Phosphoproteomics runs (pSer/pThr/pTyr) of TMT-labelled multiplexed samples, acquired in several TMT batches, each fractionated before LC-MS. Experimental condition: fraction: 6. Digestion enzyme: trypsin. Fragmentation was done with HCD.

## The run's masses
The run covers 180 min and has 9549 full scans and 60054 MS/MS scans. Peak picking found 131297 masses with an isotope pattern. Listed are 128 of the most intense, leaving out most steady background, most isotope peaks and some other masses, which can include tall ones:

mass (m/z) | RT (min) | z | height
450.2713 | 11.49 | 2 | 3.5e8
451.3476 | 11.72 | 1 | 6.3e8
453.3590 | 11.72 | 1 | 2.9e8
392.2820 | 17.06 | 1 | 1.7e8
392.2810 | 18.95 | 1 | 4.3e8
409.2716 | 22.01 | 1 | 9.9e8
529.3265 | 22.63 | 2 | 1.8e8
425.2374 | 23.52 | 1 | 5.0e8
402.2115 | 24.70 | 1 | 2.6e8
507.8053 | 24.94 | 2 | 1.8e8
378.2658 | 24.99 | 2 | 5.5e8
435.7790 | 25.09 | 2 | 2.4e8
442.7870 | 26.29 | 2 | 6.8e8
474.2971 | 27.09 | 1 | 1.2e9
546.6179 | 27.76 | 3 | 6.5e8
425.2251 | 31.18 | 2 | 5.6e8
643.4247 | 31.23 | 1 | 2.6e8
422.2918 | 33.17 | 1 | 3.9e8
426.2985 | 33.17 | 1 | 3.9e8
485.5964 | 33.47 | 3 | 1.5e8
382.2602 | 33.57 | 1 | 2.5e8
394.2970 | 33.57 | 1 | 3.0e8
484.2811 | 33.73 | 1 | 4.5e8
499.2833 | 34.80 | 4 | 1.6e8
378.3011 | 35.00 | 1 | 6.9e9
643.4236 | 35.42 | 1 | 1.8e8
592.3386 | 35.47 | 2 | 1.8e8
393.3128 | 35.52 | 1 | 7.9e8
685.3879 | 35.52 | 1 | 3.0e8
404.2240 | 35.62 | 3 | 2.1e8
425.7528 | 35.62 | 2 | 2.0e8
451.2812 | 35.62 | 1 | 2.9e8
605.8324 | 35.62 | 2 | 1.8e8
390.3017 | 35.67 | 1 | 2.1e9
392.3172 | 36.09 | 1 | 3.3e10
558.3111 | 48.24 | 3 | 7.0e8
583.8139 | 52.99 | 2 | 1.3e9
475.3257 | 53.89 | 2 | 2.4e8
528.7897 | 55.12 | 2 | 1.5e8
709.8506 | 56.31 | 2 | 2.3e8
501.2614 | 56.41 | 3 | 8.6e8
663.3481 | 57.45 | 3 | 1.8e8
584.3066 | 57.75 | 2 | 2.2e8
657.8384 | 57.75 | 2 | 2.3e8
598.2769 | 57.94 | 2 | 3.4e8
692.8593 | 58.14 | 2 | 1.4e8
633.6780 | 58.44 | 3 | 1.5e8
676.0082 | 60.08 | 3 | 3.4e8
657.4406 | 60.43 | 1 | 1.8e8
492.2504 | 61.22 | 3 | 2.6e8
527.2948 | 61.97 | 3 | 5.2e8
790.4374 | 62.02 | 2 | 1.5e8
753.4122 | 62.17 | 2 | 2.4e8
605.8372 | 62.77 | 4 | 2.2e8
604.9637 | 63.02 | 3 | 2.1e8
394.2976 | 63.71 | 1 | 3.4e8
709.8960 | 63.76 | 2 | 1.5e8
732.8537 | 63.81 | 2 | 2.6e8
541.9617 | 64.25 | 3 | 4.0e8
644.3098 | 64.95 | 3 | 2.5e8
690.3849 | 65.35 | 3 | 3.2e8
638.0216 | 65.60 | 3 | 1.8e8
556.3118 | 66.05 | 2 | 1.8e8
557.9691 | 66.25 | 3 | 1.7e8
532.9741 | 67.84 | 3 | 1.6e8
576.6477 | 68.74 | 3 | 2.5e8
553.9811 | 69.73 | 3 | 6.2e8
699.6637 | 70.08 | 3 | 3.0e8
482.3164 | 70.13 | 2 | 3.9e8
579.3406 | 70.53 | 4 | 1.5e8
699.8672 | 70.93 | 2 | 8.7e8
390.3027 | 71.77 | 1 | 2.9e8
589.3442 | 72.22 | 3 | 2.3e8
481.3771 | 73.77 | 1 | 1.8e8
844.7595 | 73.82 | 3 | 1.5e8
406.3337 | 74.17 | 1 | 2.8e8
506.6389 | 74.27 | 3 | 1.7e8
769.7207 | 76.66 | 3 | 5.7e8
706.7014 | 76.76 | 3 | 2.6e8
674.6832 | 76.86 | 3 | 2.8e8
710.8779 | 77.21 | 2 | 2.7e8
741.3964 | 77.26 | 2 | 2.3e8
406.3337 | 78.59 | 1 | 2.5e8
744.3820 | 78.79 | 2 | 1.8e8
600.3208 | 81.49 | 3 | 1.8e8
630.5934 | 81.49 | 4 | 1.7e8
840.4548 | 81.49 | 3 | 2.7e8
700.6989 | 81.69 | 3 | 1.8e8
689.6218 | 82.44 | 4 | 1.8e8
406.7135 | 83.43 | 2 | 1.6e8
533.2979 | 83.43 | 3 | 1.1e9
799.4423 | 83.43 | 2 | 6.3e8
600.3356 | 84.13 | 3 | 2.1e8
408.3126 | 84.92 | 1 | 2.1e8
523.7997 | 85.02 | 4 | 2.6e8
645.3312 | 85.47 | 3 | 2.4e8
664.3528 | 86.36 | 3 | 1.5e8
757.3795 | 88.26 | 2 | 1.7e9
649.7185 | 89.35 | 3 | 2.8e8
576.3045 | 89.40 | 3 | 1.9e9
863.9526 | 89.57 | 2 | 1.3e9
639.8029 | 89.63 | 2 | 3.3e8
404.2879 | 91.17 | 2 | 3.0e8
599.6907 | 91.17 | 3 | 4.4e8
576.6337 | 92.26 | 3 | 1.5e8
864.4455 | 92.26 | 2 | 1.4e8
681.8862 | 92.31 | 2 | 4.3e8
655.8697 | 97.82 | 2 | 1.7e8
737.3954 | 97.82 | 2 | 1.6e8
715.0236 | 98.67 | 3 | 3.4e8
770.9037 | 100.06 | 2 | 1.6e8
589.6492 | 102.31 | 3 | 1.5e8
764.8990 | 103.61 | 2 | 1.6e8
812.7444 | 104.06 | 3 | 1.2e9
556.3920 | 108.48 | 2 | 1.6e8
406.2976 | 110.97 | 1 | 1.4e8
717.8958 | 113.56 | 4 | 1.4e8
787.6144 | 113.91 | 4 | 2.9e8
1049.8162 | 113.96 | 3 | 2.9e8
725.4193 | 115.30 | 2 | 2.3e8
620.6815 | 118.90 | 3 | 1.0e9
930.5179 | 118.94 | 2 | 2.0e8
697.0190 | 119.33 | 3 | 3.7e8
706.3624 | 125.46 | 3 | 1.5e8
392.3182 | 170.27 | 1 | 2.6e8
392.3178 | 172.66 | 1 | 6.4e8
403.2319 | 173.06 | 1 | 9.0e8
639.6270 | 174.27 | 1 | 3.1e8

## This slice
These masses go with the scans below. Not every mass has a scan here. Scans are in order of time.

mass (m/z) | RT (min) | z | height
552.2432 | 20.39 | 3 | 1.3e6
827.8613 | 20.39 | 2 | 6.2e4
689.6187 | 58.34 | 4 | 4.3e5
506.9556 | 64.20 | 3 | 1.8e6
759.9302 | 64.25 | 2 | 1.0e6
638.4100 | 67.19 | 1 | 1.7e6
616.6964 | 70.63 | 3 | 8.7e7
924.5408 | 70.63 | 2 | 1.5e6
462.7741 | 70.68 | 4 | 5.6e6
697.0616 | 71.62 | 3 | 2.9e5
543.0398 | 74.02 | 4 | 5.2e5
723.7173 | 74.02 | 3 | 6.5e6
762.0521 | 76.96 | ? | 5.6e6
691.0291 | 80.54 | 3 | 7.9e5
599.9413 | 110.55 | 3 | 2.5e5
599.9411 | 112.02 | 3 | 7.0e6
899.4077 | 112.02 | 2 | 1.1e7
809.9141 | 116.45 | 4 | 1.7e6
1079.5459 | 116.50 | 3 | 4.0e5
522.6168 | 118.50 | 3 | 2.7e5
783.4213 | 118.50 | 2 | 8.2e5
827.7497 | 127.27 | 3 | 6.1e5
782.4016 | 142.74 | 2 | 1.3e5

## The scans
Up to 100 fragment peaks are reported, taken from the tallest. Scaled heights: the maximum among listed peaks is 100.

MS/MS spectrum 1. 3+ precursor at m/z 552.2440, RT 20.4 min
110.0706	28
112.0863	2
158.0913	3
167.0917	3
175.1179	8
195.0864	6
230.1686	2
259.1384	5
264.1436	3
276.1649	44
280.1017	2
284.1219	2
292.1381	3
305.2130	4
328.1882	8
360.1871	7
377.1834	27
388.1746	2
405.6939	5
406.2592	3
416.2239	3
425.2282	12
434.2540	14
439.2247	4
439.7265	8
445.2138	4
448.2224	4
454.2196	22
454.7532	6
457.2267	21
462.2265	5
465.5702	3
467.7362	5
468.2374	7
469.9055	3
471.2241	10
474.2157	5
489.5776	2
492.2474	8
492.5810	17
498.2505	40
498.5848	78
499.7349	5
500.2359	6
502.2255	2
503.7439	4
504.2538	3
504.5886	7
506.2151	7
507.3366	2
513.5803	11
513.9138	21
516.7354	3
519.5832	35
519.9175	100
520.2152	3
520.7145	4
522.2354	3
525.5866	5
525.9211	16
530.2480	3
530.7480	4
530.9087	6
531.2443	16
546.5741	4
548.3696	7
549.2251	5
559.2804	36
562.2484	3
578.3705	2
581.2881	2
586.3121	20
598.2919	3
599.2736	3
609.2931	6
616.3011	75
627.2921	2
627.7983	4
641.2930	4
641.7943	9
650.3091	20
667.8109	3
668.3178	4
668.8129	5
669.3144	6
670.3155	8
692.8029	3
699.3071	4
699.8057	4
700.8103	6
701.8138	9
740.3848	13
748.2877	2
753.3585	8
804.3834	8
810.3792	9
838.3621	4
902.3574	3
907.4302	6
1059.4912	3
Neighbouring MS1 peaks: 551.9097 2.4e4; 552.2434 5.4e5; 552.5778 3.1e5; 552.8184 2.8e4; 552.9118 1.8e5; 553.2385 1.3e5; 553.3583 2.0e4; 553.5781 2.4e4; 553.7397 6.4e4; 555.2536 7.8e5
Fragment assignments: 110.07 (imm(H)), 112.09 (imm(R-NH3)), 158.09 (y(1)-NH3), 175.12 (y(1)), 259.14 (y(2)-NH3), 276.16 (y(2)), 284.12 (PGE internal), 292.14 (PGH internal), 305.21 (whole tag), 377.18 (y(7) 2+), 405.69 (y(8) 2+), 406.26 (a(1)), 434.25 (b(1)), 445.21 (y(9)-H2O 2+), 454.22 (y(9) 2+), 462.23 (y(4)), 471.22 (b(6)-H3PO4 2+), 499.73 (b(7)-H3PO4 2+), 500.24 (b(7)-H3PO4 2+ isotope), 519.58 (p-H3PO4 3+), 520.22 (b(6) 2+), 530.91 (p-CH4SO 3+), 559.28 (y(5)), 562.25 (y(11)-H3PO4 2+), 581.29 (b(2)), 598.29 (y(6)-H2O), 599.27 (y(6)-NH3), 616.30 (y(6)), 641.29 (b(10)-H3PO4 2+), 650.31 (b(3)-H3PO4), 748.29 (b(3)), 753.36 (y(7)), 804.38 (b(5)-H3PO4), 810.38 (y(8)), 838.36 (b(5)-CH4SO), 902.36 (b(5)), 907.43 (y(9))
Assignment: [TMTpro]-EM[Oxidation]S[Phospho]PGHGPGETR
Match confidence: 99%
Also possible: none close

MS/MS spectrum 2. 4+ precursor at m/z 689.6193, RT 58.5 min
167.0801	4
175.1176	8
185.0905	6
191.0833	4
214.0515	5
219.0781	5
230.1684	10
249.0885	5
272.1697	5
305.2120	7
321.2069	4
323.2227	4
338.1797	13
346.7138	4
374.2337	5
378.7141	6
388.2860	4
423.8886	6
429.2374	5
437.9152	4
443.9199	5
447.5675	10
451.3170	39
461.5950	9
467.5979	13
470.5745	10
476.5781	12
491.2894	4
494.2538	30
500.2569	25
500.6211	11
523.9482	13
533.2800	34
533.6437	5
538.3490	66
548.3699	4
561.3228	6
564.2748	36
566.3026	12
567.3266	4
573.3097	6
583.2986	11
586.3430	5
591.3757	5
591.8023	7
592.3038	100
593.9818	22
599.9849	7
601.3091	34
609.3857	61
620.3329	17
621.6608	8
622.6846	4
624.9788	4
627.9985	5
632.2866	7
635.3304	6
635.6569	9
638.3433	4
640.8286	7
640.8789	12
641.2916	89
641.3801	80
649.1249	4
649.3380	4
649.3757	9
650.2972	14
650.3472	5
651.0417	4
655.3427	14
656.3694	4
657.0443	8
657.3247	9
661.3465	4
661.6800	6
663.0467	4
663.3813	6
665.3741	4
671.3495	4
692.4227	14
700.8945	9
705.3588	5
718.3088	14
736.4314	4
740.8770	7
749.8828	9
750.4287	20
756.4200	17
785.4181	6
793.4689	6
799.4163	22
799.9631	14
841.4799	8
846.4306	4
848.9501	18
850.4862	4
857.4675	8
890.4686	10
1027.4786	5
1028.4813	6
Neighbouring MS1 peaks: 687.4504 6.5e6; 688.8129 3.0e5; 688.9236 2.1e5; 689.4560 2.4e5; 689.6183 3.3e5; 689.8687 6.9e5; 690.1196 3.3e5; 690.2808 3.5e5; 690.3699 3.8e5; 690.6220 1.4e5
Fragment assignments: 305.21 (whole tag), 346.71 (y(4)-CH4SO 2+), 378.71 (y(4) 2+), 423.89 (b(5) 3+), 429.24 (y(5) 2+), 447.57 (b(6) 3+), 451.32 (y(1)), 476.58 (b(7) 3+), 500.26 (b(8) 3+), 533.28 (b(9) 3+), 538.35 (y(2)), 566.30 (b(10) 3+), 586.34 (b(5)-H3PO4 2+), 591.38 (y(3)-H2O), 599.98 (b(11) 3+), 609.39 (y(3)), 635.33 (b(5) 2+), 665.37 (b(7)-H3PO4 2+), 692.42 (y(4)-CH4SO), 700.89 (b(8)-H3PO4 2+), 705.36 (b(7)-H2O 2+), 740.88 (b(8)-H2O 2+), 749.88 (b(8) 2+), 750.43 (b(9)-H3PO4 2+), 756.42 (y(4)), 793.47 (y(5)-CH4SO), 799.42 (b(9) 2+), 799.96 (b(10)-H3PO4 2+), 848.95 (b(10) 2+), 850.49 (b(11)-H3PO4 2+), 857.47 (y(5)), 890.47 (b(11)-H2O 2+)
Assignment: [TMTpro]-K[TMTpro]S[Phospho]NNHASAVVTTTM[Oxidation]ASK[TMTpro]
Match confidence: 75%
Also possible: none close

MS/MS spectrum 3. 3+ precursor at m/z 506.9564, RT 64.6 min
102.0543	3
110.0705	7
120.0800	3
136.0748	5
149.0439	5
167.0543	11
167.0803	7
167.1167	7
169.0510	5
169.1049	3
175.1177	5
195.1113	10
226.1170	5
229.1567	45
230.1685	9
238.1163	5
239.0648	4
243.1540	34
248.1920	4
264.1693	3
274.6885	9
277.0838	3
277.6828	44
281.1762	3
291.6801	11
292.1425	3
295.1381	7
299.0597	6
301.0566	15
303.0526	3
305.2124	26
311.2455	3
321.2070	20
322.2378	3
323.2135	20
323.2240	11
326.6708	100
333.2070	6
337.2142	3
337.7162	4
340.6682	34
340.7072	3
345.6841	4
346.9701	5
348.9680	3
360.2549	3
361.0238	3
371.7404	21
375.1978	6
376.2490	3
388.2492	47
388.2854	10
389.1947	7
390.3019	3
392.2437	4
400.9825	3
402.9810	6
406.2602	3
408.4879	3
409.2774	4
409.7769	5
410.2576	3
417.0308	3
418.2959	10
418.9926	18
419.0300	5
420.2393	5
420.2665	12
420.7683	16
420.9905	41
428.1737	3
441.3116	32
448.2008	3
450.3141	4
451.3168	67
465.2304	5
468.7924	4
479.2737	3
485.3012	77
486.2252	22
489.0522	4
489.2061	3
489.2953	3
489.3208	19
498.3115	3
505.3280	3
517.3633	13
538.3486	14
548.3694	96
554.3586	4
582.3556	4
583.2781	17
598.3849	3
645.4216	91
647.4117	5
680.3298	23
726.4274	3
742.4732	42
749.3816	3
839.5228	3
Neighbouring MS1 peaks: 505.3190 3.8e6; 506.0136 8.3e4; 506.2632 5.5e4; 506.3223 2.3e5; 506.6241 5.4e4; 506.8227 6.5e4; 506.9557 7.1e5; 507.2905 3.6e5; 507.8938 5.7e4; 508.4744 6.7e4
Fragment assignments: 274.69 (y(2) 2+), 305.21 (whole tag), 323.21 (y(3) 2+), 371.74 (y(4) 2+), 420.27 (y(5) 2+), 451.32 (y(1)), 468.79 (y(6) 2+), 485.30 (b(2)-H3PO4), 486.23 (b(1)), 548.37 (y(2)), 582.36 (b(3)-H3PO4), 583.28 (b(2)), 645.42 (y(3)), 680.33 (b(3)), 742.47 (y(4)), 839.52 (y(5))
Assignment: [TMTpro]-T[Phospho]PPPPPPK[TMTpro]
Match confidence: 99%
Also possible: none close

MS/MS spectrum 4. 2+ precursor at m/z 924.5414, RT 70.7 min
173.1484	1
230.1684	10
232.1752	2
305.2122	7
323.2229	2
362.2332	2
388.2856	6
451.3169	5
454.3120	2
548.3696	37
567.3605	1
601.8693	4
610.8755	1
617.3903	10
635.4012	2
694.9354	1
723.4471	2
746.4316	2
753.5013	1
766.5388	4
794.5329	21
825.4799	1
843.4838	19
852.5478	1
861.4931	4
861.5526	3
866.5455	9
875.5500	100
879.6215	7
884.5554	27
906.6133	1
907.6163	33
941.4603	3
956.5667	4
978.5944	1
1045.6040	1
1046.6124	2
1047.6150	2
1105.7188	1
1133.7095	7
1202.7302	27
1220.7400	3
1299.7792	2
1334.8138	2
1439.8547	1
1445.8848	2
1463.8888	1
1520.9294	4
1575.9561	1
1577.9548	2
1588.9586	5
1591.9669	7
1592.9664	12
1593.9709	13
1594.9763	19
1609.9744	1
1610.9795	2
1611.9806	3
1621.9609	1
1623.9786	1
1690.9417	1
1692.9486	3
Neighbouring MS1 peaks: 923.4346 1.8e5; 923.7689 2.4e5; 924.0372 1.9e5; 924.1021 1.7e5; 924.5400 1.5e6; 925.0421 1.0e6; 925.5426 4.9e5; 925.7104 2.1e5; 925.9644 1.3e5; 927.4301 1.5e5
Fragment assignments: 305.21 (whole tag), 362.23 (b(1)), 451.32 (y(1)), 548.37 (y(2)), 567.36 (b(5) 2+), 601.87 (b(6)-H3PO4 2+), 617.39 (y(3)-H3PO4), 694.94 (y(7)-H3PO4 2+), 746.43 (y(4)-H3PO4), 766.54 (a(2)), 794.53 (b(2)), 843.48 (y(5)-H3PO4), 875.55 (p-H3PO4 2+), 879.62 (a(3)), 907.62 (b(3)), 941.46 (y(5)), 956.57 (y(6)-H3PO4), 1105.72 (a(5)), 1133.71 (b(5)), 1202.73 (b(6)-H3PO4), 1299.78 (b(7)-H3PO4)
Assignment: [TMTpro]-GK[TMTpro]LPES[Phospho]PK[TMTpro]
Match confidence: 99%
Also possible: none close

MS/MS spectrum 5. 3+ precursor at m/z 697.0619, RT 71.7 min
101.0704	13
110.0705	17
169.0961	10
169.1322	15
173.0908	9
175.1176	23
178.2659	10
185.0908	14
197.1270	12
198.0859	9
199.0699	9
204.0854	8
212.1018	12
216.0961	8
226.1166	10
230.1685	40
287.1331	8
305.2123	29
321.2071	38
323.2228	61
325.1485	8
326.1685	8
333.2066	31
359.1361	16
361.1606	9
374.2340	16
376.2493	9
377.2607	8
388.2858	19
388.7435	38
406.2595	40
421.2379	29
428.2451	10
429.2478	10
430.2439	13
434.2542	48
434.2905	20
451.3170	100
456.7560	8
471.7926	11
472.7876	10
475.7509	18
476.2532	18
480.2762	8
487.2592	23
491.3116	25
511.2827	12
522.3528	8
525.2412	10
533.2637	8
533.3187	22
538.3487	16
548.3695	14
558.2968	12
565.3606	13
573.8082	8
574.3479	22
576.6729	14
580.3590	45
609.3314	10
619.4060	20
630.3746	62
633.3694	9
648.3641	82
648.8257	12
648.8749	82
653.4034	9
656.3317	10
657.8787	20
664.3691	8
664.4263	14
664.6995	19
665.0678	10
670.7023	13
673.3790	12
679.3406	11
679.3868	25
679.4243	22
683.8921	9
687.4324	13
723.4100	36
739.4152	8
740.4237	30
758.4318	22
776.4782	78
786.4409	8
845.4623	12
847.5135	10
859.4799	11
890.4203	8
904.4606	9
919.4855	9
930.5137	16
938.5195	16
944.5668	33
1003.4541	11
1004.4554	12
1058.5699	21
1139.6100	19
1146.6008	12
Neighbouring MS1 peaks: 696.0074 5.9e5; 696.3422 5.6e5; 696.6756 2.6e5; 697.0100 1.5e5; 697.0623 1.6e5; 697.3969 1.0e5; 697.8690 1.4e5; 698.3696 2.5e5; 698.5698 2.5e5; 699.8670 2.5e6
Fragment assignments: 101.07 (imm(Q)), 287.13 (AQS internal), 305.21 (whole tag), 326.17 (PVE internal), 388.74 (y(4) 2+), 406.26 (a(1)), 434.25 (b(1)), 434.29 (y(1)-NH3), 451.32 (y(1)), 472.79 (y(6) 2+), 580.36 (y(2)), 630.37 (b(3)), 679.42 (y(3)), 740.42 (b(4)-H2O), 758.43 (b(4)), 776.48 (y(4)), 847.51 (y(5)), 859.48 (b(5)), 930.51 (b(6)), 944.57 (y(6)), 1058.57 (b(7))
Assignment: [TMTpro]-EPVQTAQSPAPVEK[TMTpro]
Match confidence: 99%
Also possible: none close

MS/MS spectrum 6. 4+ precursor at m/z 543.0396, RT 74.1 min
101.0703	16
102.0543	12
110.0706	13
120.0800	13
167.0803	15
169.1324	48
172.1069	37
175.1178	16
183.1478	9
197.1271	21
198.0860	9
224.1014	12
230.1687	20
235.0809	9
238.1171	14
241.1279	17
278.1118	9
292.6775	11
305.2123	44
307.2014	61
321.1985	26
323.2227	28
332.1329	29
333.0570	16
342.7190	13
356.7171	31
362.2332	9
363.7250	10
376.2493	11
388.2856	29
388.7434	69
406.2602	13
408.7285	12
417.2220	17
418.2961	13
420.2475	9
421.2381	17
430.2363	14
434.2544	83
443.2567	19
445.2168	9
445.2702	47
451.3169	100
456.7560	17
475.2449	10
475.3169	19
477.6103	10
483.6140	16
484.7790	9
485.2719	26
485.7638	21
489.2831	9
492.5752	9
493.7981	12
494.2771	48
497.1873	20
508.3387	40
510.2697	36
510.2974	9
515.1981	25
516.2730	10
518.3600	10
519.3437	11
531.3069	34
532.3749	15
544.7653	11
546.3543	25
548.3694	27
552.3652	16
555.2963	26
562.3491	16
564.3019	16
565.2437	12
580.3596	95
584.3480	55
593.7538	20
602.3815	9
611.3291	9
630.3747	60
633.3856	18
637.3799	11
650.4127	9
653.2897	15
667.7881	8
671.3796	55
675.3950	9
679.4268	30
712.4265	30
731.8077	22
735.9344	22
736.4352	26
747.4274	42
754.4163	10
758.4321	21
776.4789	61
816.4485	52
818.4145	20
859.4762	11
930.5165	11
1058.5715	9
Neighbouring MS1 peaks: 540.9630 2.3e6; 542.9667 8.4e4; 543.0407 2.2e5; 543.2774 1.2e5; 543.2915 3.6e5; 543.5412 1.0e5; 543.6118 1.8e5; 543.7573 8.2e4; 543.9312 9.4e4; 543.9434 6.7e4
Against scan 5, the neutral mass is about 79.97 Da heavier. The peaks in common include that scan's b(5), b(6), b(7), y(1), y(2), y(3), y(4) and y(4) 2+.
Fragment assignments: 101.07 (imm(Q)), 102.05 (imm(E)), 305.21 (whole tag), 388.74 (y(4) 2+), 406.26 (a(1)), 434.25 (b(1)), 451.32 (y(1)), 531.31 (b(2)), 562.35 (y(2)-H2O), 580.36 (y(2)), 602.38 (a(3)), 630.37 (b(3)), 679.43 (y(3)), 758.43 (b(4)), 776.48 (y(4)), 859.48 (b(5)), 930.52 (b(6)), 1058.57 (b(7))
Assignment: [TMTpro]-EPVQTAQS[Phospho]PAPVEK[TMTpro]
Match confidence: 95%
Also possible: none close

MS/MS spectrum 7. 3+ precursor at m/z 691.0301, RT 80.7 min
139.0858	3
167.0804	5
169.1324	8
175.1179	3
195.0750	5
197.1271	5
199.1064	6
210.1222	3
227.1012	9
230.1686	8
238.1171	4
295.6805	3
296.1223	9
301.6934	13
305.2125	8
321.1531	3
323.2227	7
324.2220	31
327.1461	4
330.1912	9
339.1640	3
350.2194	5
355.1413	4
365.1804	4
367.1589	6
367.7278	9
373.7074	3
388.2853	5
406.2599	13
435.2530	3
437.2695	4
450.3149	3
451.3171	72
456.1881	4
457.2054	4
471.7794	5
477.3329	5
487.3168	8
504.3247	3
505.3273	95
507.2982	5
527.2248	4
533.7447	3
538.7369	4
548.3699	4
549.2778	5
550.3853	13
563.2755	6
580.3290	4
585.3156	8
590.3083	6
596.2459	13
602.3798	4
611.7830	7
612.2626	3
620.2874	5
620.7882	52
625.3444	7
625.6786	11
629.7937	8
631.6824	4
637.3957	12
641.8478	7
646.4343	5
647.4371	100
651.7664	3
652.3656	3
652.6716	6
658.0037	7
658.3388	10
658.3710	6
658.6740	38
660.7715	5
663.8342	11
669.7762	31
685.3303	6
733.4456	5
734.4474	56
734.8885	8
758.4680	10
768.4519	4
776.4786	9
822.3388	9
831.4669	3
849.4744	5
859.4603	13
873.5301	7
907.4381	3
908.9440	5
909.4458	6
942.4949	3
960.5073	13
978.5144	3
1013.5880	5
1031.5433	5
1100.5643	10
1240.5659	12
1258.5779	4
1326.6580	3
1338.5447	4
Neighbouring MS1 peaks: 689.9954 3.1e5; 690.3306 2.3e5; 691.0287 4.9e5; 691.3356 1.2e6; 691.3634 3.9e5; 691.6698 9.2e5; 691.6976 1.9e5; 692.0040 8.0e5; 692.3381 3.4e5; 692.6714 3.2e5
Fragment assignments: 169.13 (VP-CO internal), 197.13 (VP internal), 199.11 (PE-CO internal), 227.10 (PE internal), 305.21 (whole tag), 324.22 (y(3) 2+), 355.14 (PPC[Carbamidomethyl] internal), 406.26 (b(1)), 437.27 (y(5) 2+), 451.32 (y(1)), 456.19 (PPC[Carbamidomethyl]T internal), 471.78 (y(6)-H3PO4 2+), 477.33 (a(2)), 487.32 (b(2)-H2O), 505.33 (b(2)), 507.30 (y(7)-H3PO4 2+), 527.22 (PPC[Carbamidomethyl]TA internal), 550.39 (y(2)), 602.38 (b(3)), 647.44 (y(3)), 658.37 (p-H3PO4 3+), 734.89 (y(11)-H3PO4 2+), 758.47 (y(4)-H2O), 776.48 (y(4)), 831.47 (a(5)), 859.46 (b(5)), 873.53 (y(5)), 942.49 (b(6)-H2O), 960.51 (b(6)), 1013.59 (y(7)-H3PO4), 1031.54 (b(7)), 1100.56 (b(8)-H3PO4), 1326.66 (b(10)-H3PO4)
Assignment: [TMTpro]-TVPPC[Carbamidomethyl]TAS[Phospho]PEPVK[TMTpro]
Match confidence: 99%
Also possible: none close

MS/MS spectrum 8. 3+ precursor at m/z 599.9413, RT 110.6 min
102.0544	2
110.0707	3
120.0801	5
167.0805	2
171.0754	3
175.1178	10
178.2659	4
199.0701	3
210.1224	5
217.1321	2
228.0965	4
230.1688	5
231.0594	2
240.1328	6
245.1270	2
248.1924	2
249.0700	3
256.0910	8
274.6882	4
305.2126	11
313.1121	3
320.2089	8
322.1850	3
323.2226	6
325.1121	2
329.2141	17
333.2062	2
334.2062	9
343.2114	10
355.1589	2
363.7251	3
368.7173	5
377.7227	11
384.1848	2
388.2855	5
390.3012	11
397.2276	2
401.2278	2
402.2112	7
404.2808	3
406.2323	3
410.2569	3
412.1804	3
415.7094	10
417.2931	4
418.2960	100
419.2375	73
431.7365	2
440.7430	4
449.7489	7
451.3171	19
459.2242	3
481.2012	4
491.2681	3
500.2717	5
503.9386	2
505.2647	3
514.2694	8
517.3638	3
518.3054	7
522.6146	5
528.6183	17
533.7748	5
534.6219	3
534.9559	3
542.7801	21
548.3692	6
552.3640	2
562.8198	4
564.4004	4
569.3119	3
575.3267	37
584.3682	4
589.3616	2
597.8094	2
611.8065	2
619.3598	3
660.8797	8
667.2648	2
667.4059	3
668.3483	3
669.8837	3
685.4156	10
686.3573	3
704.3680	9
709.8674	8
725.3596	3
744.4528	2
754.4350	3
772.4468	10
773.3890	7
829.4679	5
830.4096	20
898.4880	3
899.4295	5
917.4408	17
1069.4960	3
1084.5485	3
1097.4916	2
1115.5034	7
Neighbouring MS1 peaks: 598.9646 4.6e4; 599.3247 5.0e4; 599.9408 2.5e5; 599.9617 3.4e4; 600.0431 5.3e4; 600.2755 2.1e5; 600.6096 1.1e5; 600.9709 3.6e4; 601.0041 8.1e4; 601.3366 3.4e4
Fragment assignments: 102.05 (imm(E)), 120.08 (imm(F)), 175.12 (y(1)), 210.12 (y(3) 2+), 217.13 (PF-CO internal), 245.13 (PF internal), 305.21 (whole tag), 322.19 (y(2)), 390.30 (a(1)), 401.23 (y(3)-H2O), 402.21 (y(3)-NH3), 415.71 (y(8)-H3PO4 2+), 418.30 (b(1)), 419.24 (y(3)), 459.22 (y(9)-H3PO4 2+), 518.31 (y(4)), 575.33 (y(5)), 584.37 (b(3)-H3PO4), 685.42 (b(4)-H3PO4), 686.36 (y(6)-H2O), 704.37 (y(6)), 772.45 (b(5)-H3PO4), 773.39 (y(7)-H3PO4), 829.47 (b(6)-H3PO4), 830.41 (y(8)-H3PO4), 917.44 (y(9)-H3PO4)
Assignment: [TMTpro]-LPS[Phospho]TSGS[Phospho]EGVPFR
Match confidence: 85%
Also possible: [TMTpro]-LPST[Phospho]SGS[Phospho]EGVPFR 15%
Positional isomers that this scan does not fully resolve.

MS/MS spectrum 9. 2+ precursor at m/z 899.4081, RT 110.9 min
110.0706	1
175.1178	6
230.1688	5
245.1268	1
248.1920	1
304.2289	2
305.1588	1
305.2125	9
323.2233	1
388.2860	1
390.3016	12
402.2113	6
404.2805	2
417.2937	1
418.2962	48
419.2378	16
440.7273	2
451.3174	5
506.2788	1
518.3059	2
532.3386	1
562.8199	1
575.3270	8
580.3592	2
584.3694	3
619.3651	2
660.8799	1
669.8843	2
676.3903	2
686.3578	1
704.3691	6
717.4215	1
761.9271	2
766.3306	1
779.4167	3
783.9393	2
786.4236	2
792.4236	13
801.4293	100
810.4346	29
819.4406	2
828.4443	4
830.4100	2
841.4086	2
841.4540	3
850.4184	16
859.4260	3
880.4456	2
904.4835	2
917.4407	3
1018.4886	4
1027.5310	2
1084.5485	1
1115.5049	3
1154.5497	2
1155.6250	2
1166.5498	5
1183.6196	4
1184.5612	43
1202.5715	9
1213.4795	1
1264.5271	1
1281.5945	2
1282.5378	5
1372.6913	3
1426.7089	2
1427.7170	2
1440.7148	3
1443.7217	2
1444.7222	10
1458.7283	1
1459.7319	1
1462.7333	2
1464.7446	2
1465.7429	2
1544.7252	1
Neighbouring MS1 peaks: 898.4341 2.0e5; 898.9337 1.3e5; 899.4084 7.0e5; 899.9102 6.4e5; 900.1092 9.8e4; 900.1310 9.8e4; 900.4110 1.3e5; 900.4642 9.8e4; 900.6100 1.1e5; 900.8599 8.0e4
Same neutral mass as scan 8, in a different charge state and at about the same time. Shared peaks include that scan's b(1), y(1), y(3), y(4), y(5) and y(6).
Fragment assignments: 175.12 (y(1)), 305.16 (y(2)-NH3), 305.21 (whole tag), 390.30 (a(1)), 402.21 (y(3)-NH3), 418.30 (b(1)), 419.24 (y(3)), 518.31 (y(4)), 575.33 (y(5)), 584.37 (b(3)-H3PO4), 686.36 (y(6)-H2O), 704.37 (y(6)), 830.41 (y(8)-H3PO4), 850.42 (p-H3PO4 2+), 917.44 (y(9)-H3PO4), 1018.49 (y(10)-H3PO4), 1281.59 (b(10)-H3PO4), 1282.54 (y(12)-H3PO4)
Assignment: [TMTpro]-LPS[Phospho]TSGS[Phospho]EGVPFR
Match confidence: 75%
Also possible: [TMTpro]-LPS[Phospho]TS[Phospho]GSEGVPFR 20%
Positional isomers that this scan does not fully resolve.

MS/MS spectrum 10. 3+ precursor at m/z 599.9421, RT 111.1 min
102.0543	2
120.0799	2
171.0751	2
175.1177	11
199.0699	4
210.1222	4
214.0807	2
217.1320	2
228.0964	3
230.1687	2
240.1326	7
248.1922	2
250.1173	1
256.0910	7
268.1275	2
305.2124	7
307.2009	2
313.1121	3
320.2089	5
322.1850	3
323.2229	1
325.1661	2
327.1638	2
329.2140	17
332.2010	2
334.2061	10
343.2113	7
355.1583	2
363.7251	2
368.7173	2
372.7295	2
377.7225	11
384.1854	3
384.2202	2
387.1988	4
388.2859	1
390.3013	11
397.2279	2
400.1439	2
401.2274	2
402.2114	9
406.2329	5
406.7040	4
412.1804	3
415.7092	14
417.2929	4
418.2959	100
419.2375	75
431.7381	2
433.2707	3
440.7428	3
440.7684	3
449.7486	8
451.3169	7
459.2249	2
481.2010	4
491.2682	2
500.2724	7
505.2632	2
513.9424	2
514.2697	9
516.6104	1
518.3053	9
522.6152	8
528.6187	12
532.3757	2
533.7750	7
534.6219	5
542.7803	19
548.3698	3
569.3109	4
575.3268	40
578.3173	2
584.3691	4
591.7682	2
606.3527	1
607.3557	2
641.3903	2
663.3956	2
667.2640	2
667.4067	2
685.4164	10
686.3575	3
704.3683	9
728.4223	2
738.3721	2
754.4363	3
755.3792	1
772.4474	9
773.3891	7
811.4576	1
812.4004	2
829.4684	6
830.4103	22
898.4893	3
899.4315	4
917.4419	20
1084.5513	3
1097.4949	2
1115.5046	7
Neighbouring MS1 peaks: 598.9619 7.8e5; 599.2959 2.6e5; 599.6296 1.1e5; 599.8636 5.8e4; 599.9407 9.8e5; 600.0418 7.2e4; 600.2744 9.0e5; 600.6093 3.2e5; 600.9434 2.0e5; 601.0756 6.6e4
Same precursor as scan 8. Shared peaks include scan 8's b(1), y(1), y(2), y(3), y(3) 2+, y(4), y(5) and y(6).
Fragment assignments: 102.05 (imm(E)), 120.08 (imm(F)), 175.12 (y(1)), 210.12 (y(3) 2+), 305.21 (whole tag), 322.19 (y(2)), 387.20 (y(7)-H3PO4 2+), 390.30 (a(1)), 401.23 (y(3)-H2O), 402.21 (y(3)-NH3), 415.71 (y(8)-H3PO4 2+), 418.30 (b(1)), 419.24 (y(3)), 459.22 (y(9)-H3PO4 2+), 518.31 (y(4)), 575.33 (y(5)), 584.37 (b(3)-H3PO4), 685.42 (b(4)-H3PO4), 686.36 (y(6)-H2O), 704.37 (y(6)), 772.45 (b(5)-H3PO4), 773.39 (y(7)-H3PO4), 829.47 (b(6)-H3PO4), 830.41 (y(8)-H3PO4), 917.44 (y(9)-H3PO4)
Assignment: [TMTpro]-LPS[Phospho]TSGS[Phospho]EGVPFR
Match confidence: 85%
Also possible: [TMTpro]-LPST[Phospho]SGS[Phospho]EGVPFR 10%
Positional isomers that this scan does not fully resolve.

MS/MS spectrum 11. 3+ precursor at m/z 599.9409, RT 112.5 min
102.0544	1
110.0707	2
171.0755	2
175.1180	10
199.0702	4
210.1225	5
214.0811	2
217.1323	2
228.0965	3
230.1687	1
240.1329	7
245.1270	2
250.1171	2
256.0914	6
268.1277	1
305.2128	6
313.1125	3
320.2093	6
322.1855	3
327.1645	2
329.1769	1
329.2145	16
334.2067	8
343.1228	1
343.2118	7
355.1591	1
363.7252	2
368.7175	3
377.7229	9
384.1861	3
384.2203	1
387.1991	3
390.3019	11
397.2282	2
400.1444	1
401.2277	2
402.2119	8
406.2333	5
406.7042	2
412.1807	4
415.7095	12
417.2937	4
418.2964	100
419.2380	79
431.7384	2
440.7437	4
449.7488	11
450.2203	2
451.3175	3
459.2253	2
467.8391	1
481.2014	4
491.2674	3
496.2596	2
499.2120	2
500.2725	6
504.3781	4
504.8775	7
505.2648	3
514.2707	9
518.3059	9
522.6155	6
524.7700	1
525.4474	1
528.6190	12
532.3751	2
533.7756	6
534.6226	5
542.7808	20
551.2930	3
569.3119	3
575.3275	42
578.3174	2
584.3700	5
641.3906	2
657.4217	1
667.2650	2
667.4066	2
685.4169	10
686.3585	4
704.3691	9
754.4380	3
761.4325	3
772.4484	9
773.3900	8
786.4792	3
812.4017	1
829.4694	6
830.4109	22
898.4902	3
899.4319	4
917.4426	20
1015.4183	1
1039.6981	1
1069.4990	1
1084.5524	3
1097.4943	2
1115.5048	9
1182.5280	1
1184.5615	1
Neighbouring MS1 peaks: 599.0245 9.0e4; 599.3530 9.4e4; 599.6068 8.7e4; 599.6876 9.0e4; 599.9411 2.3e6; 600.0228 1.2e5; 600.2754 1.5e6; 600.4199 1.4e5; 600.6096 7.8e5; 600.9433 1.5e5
The same precursor as scan 8, but 2 min later. Recurring here: scan 8's b(1), y(1), y(2), y(3), y(3) 2+, y(4), y(5) and y(6).
Fragment assignments: 102.05 (imm(E)), 175.12 (y(1)), 210.12 (y(3) 2+), 217.13 (PF-CO internal), 245.13 (PF internal), 305.21 (whole tag), 322.19 (y(2)), 387.20 (y(7)-H3PO4 2+), 390.30 (a(1)), 401.23 (y(3)-H2O), 402.21 (y(3)-NH3), 415.71 (y(8)-H3PO4 2+), 418.30 (b(1)), 419.24 (y(3)), 459.23 (y(9)-H3PO4 2+), 499.21 (y(9)-H2O 2+), 518.31 (y(4)), 575.33 (y(5)), 584.37 (b(3)-H3PO4), 685.42 (b(4)-H3PO4), 686.36 (y(6)-H2O), 704.37 (y(6)), 772.45 (b(5)-H3PO4), 773.39 (y(7)-H3PO4), 829.47 (b(6)-H3PO4), 830.41 (y(8)-H3PO4), 917.44 (y(9)-H3PO4), 1015.42 (y(9)), 1182.53 (b(9)-H3PO4)
Assignment: [TMTpro]-LPS[Phospho]TSGS[Phospho]EGVPFR
Match confidence: 85%
Also possible: [TMTpro]-LPST[Phospho]SGS[Phospho]EGVPFR 10%
Positional isomers that this scan does not fully resolve.

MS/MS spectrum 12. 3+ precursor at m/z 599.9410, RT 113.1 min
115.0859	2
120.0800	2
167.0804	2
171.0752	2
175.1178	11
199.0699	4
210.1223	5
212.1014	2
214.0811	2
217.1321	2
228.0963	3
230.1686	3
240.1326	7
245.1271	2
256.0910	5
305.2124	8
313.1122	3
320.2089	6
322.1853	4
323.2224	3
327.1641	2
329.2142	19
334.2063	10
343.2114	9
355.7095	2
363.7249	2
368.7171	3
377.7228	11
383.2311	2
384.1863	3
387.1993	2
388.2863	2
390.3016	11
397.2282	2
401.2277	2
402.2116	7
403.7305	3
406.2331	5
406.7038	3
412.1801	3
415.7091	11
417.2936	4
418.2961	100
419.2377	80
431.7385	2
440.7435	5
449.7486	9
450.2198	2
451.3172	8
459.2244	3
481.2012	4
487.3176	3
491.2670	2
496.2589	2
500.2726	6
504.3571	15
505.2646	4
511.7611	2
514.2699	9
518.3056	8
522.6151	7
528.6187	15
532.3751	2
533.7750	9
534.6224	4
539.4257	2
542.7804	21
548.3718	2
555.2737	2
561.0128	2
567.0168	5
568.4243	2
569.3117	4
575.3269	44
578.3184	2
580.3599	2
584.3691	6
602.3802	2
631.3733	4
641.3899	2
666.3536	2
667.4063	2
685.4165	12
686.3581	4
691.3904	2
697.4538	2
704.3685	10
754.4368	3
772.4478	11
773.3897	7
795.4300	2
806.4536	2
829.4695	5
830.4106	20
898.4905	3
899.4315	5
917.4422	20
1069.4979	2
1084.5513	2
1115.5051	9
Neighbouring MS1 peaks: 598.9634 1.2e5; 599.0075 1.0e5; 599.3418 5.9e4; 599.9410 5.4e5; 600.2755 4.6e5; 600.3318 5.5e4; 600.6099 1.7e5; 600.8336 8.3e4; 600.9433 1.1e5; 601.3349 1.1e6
The same precursor as scan 11. A modification may sit on another residue here, which would move the fragments between the two sites. Shared peaks include scan 11's b(1), y(1), y(2), y(3), y(3) 2+, y(4), y(5) and y(6).
Fragment assignments: 120.08 (imm(F)), 175.12 (y(1)), 210.12 (y(3) 2+), 217.13 (PF-CO internal), 245.13 (PF internal), 305.21 (whole tag), 322.19 (y(2)), 387.20 (y(7)-H3PO4 2+), 390.30 (a(1)), 401.23 (y(3)-H2O), 402.21 (y(3)-NH3), 415.71 (y(8)-H3PO4 2+), 418.30 (b(1)), 419.24 (y(3)), 459.22 (y(9)-H3PO4 2+), 518.31 (y(4)), 575.33 (y(5)), 584.37 (b(3)-H2O), 602.38 (b(3)), 685.42 (b(4)-H3PO4), 686.36 (y(6)-H2O), 704.37 (y(6)), 772.45 (b(5)-H3PO4), 773.39 (y(7)-H3PO4), 829.47 (b(6)-H3PO4), 830.41 (y(8)-H3PO4), 917.44 (y(9)-H3PO4)
Assignment: [TMTpro]-LPST[Phospho]SGS[Phospho]EGVPFR
Match confidence: 70%
Also possible: [TMTpro]-LPS[Phospho]TSGS[Phospho]EGVPFR 25%
Positional isomers that this scan does not fully resolve.

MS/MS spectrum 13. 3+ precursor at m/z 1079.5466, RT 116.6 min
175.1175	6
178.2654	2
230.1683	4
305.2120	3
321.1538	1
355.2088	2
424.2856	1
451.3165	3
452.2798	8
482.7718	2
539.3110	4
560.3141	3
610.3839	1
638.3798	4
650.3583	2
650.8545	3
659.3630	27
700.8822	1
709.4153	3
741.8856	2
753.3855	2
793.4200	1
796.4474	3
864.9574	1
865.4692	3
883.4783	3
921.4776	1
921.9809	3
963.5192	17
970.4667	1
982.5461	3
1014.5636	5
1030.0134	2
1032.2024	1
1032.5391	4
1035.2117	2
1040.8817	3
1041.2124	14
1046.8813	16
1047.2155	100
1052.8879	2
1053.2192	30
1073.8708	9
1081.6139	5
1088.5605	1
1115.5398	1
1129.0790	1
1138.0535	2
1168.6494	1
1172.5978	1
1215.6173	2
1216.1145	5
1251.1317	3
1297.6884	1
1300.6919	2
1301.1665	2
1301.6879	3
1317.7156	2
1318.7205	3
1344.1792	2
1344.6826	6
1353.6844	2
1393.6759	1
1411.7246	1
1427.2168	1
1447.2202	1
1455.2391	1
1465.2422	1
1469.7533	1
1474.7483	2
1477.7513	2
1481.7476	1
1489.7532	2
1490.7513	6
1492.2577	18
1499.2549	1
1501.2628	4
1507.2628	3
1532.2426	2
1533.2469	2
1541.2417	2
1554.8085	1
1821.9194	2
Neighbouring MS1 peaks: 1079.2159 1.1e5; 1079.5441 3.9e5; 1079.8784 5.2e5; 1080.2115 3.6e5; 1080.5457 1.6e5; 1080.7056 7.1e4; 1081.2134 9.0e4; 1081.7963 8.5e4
Fragment assignments: 175.12 (y(1)), 305.21 (whole tag), 321.15 (y(2)-NH3), 355.21 (PTR internal), 424.29 (a(1)), 452.28 (b(1)), 539.31 (b(2)), 560.31 (y(9) 2+), 610.38 (a(3)), 638.38 (b(3)), 650.36 (y(11)-H2O 2+), 650.85 (y(11)-NH3 2+), 659.36 (y(11) 2+), 700.88 (y(12)-H3PO4 2+), 709.42 (b(4)), 753.39 (y(6)), 793.42 (y(14)-H3PO4 2+), 796.45 (b(5)), 865.47 (b(6)-H2O), 883.48 (b(6)), 921.48 (y(17)-H3PO4 2+), 963.52 (y(8)), 970.47 (y(17) 2+), 982.55 (b(7)), 1046.88 (p-H3PO4 3+), 1073.87 (p-NH3 3+), 1081.61 (b(8)), 1088.56 (b(19)-H3PO4 2+), 1168.65 (b(9)), 1215.62 (y(23)-H3PO4 2+), 1216.11 (y(23)-H3PO4 2+ isotope), 1251.13 (y(24)-H3PO4 2+), 1297.69 (b(10)), 1300.69 (y(11)-NH3), 1301.69 (y(11)-NH3 isotope), 1317.72 (y(11)), 1318.72 (y(11) isotope), 1344.18 (y(26)-H3PO4 2+), 1344.68 (b(24)-H3PO4 2+), 1393.68 (b(24) 2+), 1411.72 (b(11)), 1821.92 (b(16)-H3PO4)
Assignment: [TMTpro]-FSVASSVVSENAAGQT[Phospho]PTRPISTNLYR
Match confidence: 98%
Also possible: none close

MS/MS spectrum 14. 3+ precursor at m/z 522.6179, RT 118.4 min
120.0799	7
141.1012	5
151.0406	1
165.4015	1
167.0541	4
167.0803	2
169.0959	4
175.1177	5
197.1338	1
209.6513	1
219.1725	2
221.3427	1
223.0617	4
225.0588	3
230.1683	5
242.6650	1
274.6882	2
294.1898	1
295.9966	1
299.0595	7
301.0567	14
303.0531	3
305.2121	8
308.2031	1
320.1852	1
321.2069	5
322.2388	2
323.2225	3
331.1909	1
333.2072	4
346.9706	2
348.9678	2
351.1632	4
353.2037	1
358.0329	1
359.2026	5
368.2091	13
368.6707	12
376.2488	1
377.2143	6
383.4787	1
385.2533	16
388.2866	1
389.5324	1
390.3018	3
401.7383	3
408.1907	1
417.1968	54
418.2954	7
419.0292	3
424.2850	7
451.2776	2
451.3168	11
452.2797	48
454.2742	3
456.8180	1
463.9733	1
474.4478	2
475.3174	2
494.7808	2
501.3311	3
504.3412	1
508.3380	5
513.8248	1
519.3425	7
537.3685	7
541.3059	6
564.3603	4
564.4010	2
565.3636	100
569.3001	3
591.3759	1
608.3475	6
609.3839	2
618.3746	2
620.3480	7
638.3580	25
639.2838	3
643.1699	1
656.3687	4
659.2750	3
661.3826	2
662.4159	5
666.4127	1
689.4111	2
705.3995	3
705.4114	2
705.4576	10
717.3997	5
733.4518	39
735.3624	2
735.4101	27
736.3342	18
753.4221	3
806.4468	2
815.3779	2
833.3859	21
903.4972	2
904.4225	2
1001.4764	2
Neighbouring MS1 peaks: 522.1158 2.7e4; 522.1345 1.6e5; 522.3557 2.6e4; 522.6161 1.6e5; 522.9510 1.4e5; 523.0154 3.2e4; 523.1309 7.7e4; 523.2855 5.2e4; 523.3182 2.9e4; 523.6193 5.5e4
Fragment assignments: 120.08 (imm(F)), 141.10 (PA-CO internal), 169.10 (PA internal), 175.12 (y(1)), 305.21 (whole tag), 368.21 (y(7)-H3PO4 2+), 368.67 (y(6) 2+), 385.25 (y(3)), 408.19 (y(7)-H2O 2+), 417.20 (y(7) 2+), 424.29 (a(1)), 452.28 (b(1)), 454.27 (y(4)-H3PO4), 537.37 (a(2)), 541.31 (y(5)-H3PO4), 565.36 (b(2)), 638.36 (y(6)-H3PO4), 639.28 (y(5)), 659.28 (PPSS[Phospho]PL internal), 662.42 (b(3)), 705.46 (a(4)), 733.45 (b(4)), 735.41 (y(7)-H3PO4), 736.33 (y(6)), 806.45 (y(8)-H3PO4), 815.38 (y(7)-H2O), 833.39 (y(7)), 903.50 (y(9)-H3PO4), 904.42 (y(8)), 1001.48 (y(9))
Assignment: [TMTpro]-FIPAPPSS[Phospho]PLR
Match confidence: 90%
Also possible: [TMTpro]-FIPAPPS[Phospho]SPLR 5%
Positional isomers that this scan does not fully resolve.

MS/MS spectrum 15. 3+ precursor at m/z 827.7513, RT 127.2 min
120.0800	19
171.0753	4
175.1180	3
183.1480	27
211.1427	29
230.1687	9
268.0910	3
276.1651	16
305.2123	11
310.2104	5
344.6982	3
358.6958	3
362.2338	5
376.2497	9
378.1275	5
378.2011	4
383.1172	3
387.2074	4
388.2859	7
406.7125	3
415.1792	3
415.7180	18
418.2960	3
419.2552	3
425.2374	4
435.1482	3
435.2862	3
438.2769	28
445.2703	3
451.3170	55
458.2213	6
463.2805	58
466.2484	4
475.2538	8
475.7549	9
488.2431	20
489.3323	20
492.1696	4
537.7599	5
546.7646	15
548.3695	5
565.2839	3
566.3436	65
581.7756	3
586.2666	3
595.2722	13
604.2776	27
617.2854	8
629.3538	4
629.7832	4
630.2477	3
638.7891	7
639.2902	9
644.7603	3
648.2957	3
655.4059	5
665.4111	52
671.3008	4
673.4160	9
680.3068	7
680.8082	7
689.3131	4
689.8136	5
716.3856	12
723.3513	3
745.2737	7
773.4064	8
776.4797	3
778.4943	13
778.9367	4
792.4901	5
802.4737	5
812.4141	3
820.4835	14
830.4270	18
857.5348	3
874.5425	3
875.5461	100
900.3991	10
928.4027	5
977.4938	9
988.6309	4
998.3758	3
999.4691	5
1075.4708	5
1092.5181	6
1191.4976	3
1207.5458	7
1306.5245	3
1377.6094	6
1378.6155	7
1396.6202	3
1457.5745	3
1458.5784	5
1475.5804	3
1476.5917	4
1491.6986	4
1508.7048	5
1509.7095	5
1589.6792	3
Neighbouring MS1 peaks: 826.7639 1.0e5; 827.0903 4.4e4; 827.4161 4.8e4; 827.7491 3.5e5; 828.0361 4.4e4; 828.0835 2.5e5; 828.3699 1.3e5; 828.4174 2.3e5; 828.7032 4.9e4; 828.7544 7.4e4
Fragment assignments: 120.08 (imm(F)), 183.15 (LP-CO internal), 211.14 (LP internal), 305.21 (whole tag), 310.21 (PLV internal), 362.23 (b(1)), 378.13 (FDD internal), 425.24 (PLVD internal), 435.15 (GFDD internal), 435.29 (a(2)), 438.28 (y(5) 2+), 445.27 (b(2)-H2O), 451.32 (y(1)), 463.28 (b(2)), 566.34 (y(2)), 629.35 (b(4)-H3PO4), 665.41 (y(3)), 716.39 (b(5)-H3PO4), 773.41 (b(6)-H3PO4), 778.49 (y(4)), 830.43 (b(7)-H3PO4), 857.53 (y(5)-H2O), 875.55 (y(5)), 928.40 (b(7)), 977.49 (b(8)-H3PO4), 988.63 (y(6)), 1075.47 (b(8)), 1092.52 (b(9)-H3PO4), 1207.55 (b(10)-H3PO4), 1475.58 (b(12)-H2O), 1476.59 (b(12)-H2O isotope), 1508.70 (b(13)-H3PO4), 1509.71 (b(13)-H3PO4 isotope)
Assignment: [TMTpro]-GTPS[Phospho]SGGFDDSTLPLVDK[TMTpro]
Match confidence: 65%
Also possible: [TMTpro]-GTPSS[Phospho]GGFDDSTLPLVDK[TMTpro] 35%
Positional isomers that this scan does not fully resolve.

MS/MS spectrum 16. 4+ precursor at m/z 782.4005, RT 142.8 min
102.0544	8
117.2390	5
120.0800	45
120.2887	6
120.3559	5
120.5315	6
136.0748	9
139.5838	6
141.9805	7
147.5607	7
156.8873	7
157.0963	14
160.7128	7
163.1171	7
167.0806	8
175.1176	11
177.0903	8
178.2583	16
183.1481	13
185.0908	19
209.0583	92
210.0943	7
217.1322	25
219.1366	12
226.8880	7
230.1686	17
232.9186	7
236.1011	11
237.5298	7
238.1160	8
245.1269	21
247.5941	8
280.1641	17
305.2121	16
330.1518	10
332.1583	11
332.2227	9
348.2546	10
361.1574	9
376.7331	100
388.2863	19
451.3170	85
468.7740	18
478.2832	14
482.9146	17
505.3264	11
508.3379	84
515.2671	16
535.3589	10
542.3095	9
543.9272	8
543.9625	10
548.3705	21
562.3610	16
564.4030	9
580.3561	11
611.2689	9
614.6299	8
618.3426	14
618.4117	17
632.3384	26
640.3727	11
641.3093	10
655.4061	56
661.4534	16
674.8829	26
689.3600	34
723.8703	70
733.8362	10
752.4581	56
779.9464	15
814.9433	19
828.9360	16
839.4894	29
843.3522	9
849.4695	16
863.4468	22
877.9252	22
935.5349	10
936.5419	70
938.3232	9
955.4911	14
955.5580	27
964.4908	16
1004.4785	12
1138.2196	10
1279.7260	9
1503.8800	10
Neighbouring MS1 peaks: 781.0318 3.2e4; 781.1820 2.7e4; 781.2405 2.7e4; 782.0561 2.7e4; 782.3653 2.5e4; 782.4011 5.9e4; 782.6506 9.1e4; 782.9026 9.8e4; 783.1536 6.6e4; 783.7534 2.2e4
Fragment assignments: 120.08 (imm(F)), 157.10 (PS-CO internal), 167.08 (PS-H2O internal), 185.09 (PS internal), 217.13 (FP-CO internal), 245.13 (FP internal), 305.21 (whole tag), 332.16 (FPS internal), 376.73 (y(4) 2+), 451.32 (y(1)), 468.77 (y(6) 2+), 478.28 (b(7)-H3PO4 2+), 508.34 (y(2)), 542.31 (y(7) 2+), 562.36 (b(2)), 632.34 (b(9) 2+), 640.37 (b(10)-H3PO4 2+), 655.41 (y(3)), 689.36 (b(10) 2+), 723.87 (b(11)-H3PO4 2+), 752.46 (y(4)), 828.94 (b(13)-H3PO4 2+), 839.49 (y(5)), 877.93 (b(13) 2+), 936.54 (y(6)), 955.56 (b(7)-H3PO4), 1279.73 (b(10)-H3PO4)
Assignment: [TMTpro]-TRPGAVS[Phospho]PLNS[Phospho]PLSTTFPSPFGK[TMTpro]
Match confidence: 95%
Also possible: none close

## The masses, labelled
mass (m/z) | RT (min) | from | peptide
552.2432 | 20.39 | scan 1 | [TMTpro]-EM[Oxidation]S[Phospho]PGHGPGETR
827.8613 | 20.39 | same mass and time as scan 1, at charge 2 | [TMTpro]-EM[Oxidation]S[Phospho]PGHGPGETR
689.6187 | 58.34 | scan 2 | [TMTpro]-K[TMTpro]S[Phospho]NNHASAVVTTTM[Oxidation]ASK[TMTpro] (uncertain)
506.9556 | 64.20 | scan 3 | [TMTpro]-T[Phospho]PPPPPPK[TMTpro]
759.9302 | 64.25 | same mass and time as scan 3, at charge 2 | [TMTpro]-T[Phospho]PPPPPPK[TMTpro]
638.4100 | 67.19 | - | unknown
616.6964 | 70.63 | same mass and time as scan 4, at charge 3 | [TMTpro]-GK[TMTpro]LPES[Phospho]PK[TMTpro]
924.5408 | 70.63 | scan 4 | [TMTpro]-GK[TMTpro]LPES[Phospho]PK[TMTpro]
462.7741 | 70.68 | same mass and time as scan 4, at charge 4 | [TMTpro]-GK[TMTpro]LPES[Phospho]PK[TMTpro]
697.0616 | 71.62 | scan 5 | [TMTpro]-EPVQTAQSPAPVEK[TMTpro]
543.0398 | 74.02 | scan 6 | [TMTpro]-EPVQTAQS[Phospho]PAPVEK[TMTpro]
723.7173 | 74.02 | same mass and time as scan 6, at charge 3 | [TMTpro]-EPVQTAQS[Phospho]PAPVEK[TMTpro]
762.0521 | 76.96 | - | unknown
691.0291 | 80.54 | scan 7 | [TMTpro]-TVPPC[Carbamidomethyl]TAS[Phospho]PEPVK[TMTpro]
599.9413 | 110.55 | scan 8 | [TMTpro]-LPS[Phospho]TSGS[Phospho]EGVPFR (site uncertain)
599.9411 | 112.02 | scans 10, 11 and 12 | [TMTpro]-LPS[Phospho]TSGS[Phospho]EGVPFR (site uncertain)
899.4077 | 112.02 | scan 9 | [TMTpro]-LPS[Phospho]TSGS[Phospho]EGVPFR (site uncertain)
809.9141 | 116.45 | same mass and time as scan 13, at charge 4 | [TMTpro]-FSVASSVVSENAAGQT[Phospho]PTRPISTNLYR
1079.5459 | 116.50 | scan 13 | [TMTpro]-FSVASSVVSENAAGQT[Phospho]PTRPISTNLYR
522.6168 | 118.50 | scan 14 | [TMTpro]-FIPAPPSS[Phospho]PLR (site uncertain)
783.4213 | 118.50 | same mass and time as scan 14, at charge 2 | [TMTpro]-FIPAPPSS[Phospho]PLR (site uncertain)
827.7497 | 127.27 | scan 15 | [TMTpro]-GTPS[Phospho]SGGFDDSTLPLVDK[TMTpro] (site uncertain)
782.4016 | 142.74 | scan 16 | [TMTpro]-TRPGAVS[Phospho]PLNS[Phospho]PLSTTFPSPFGK[TMTpro]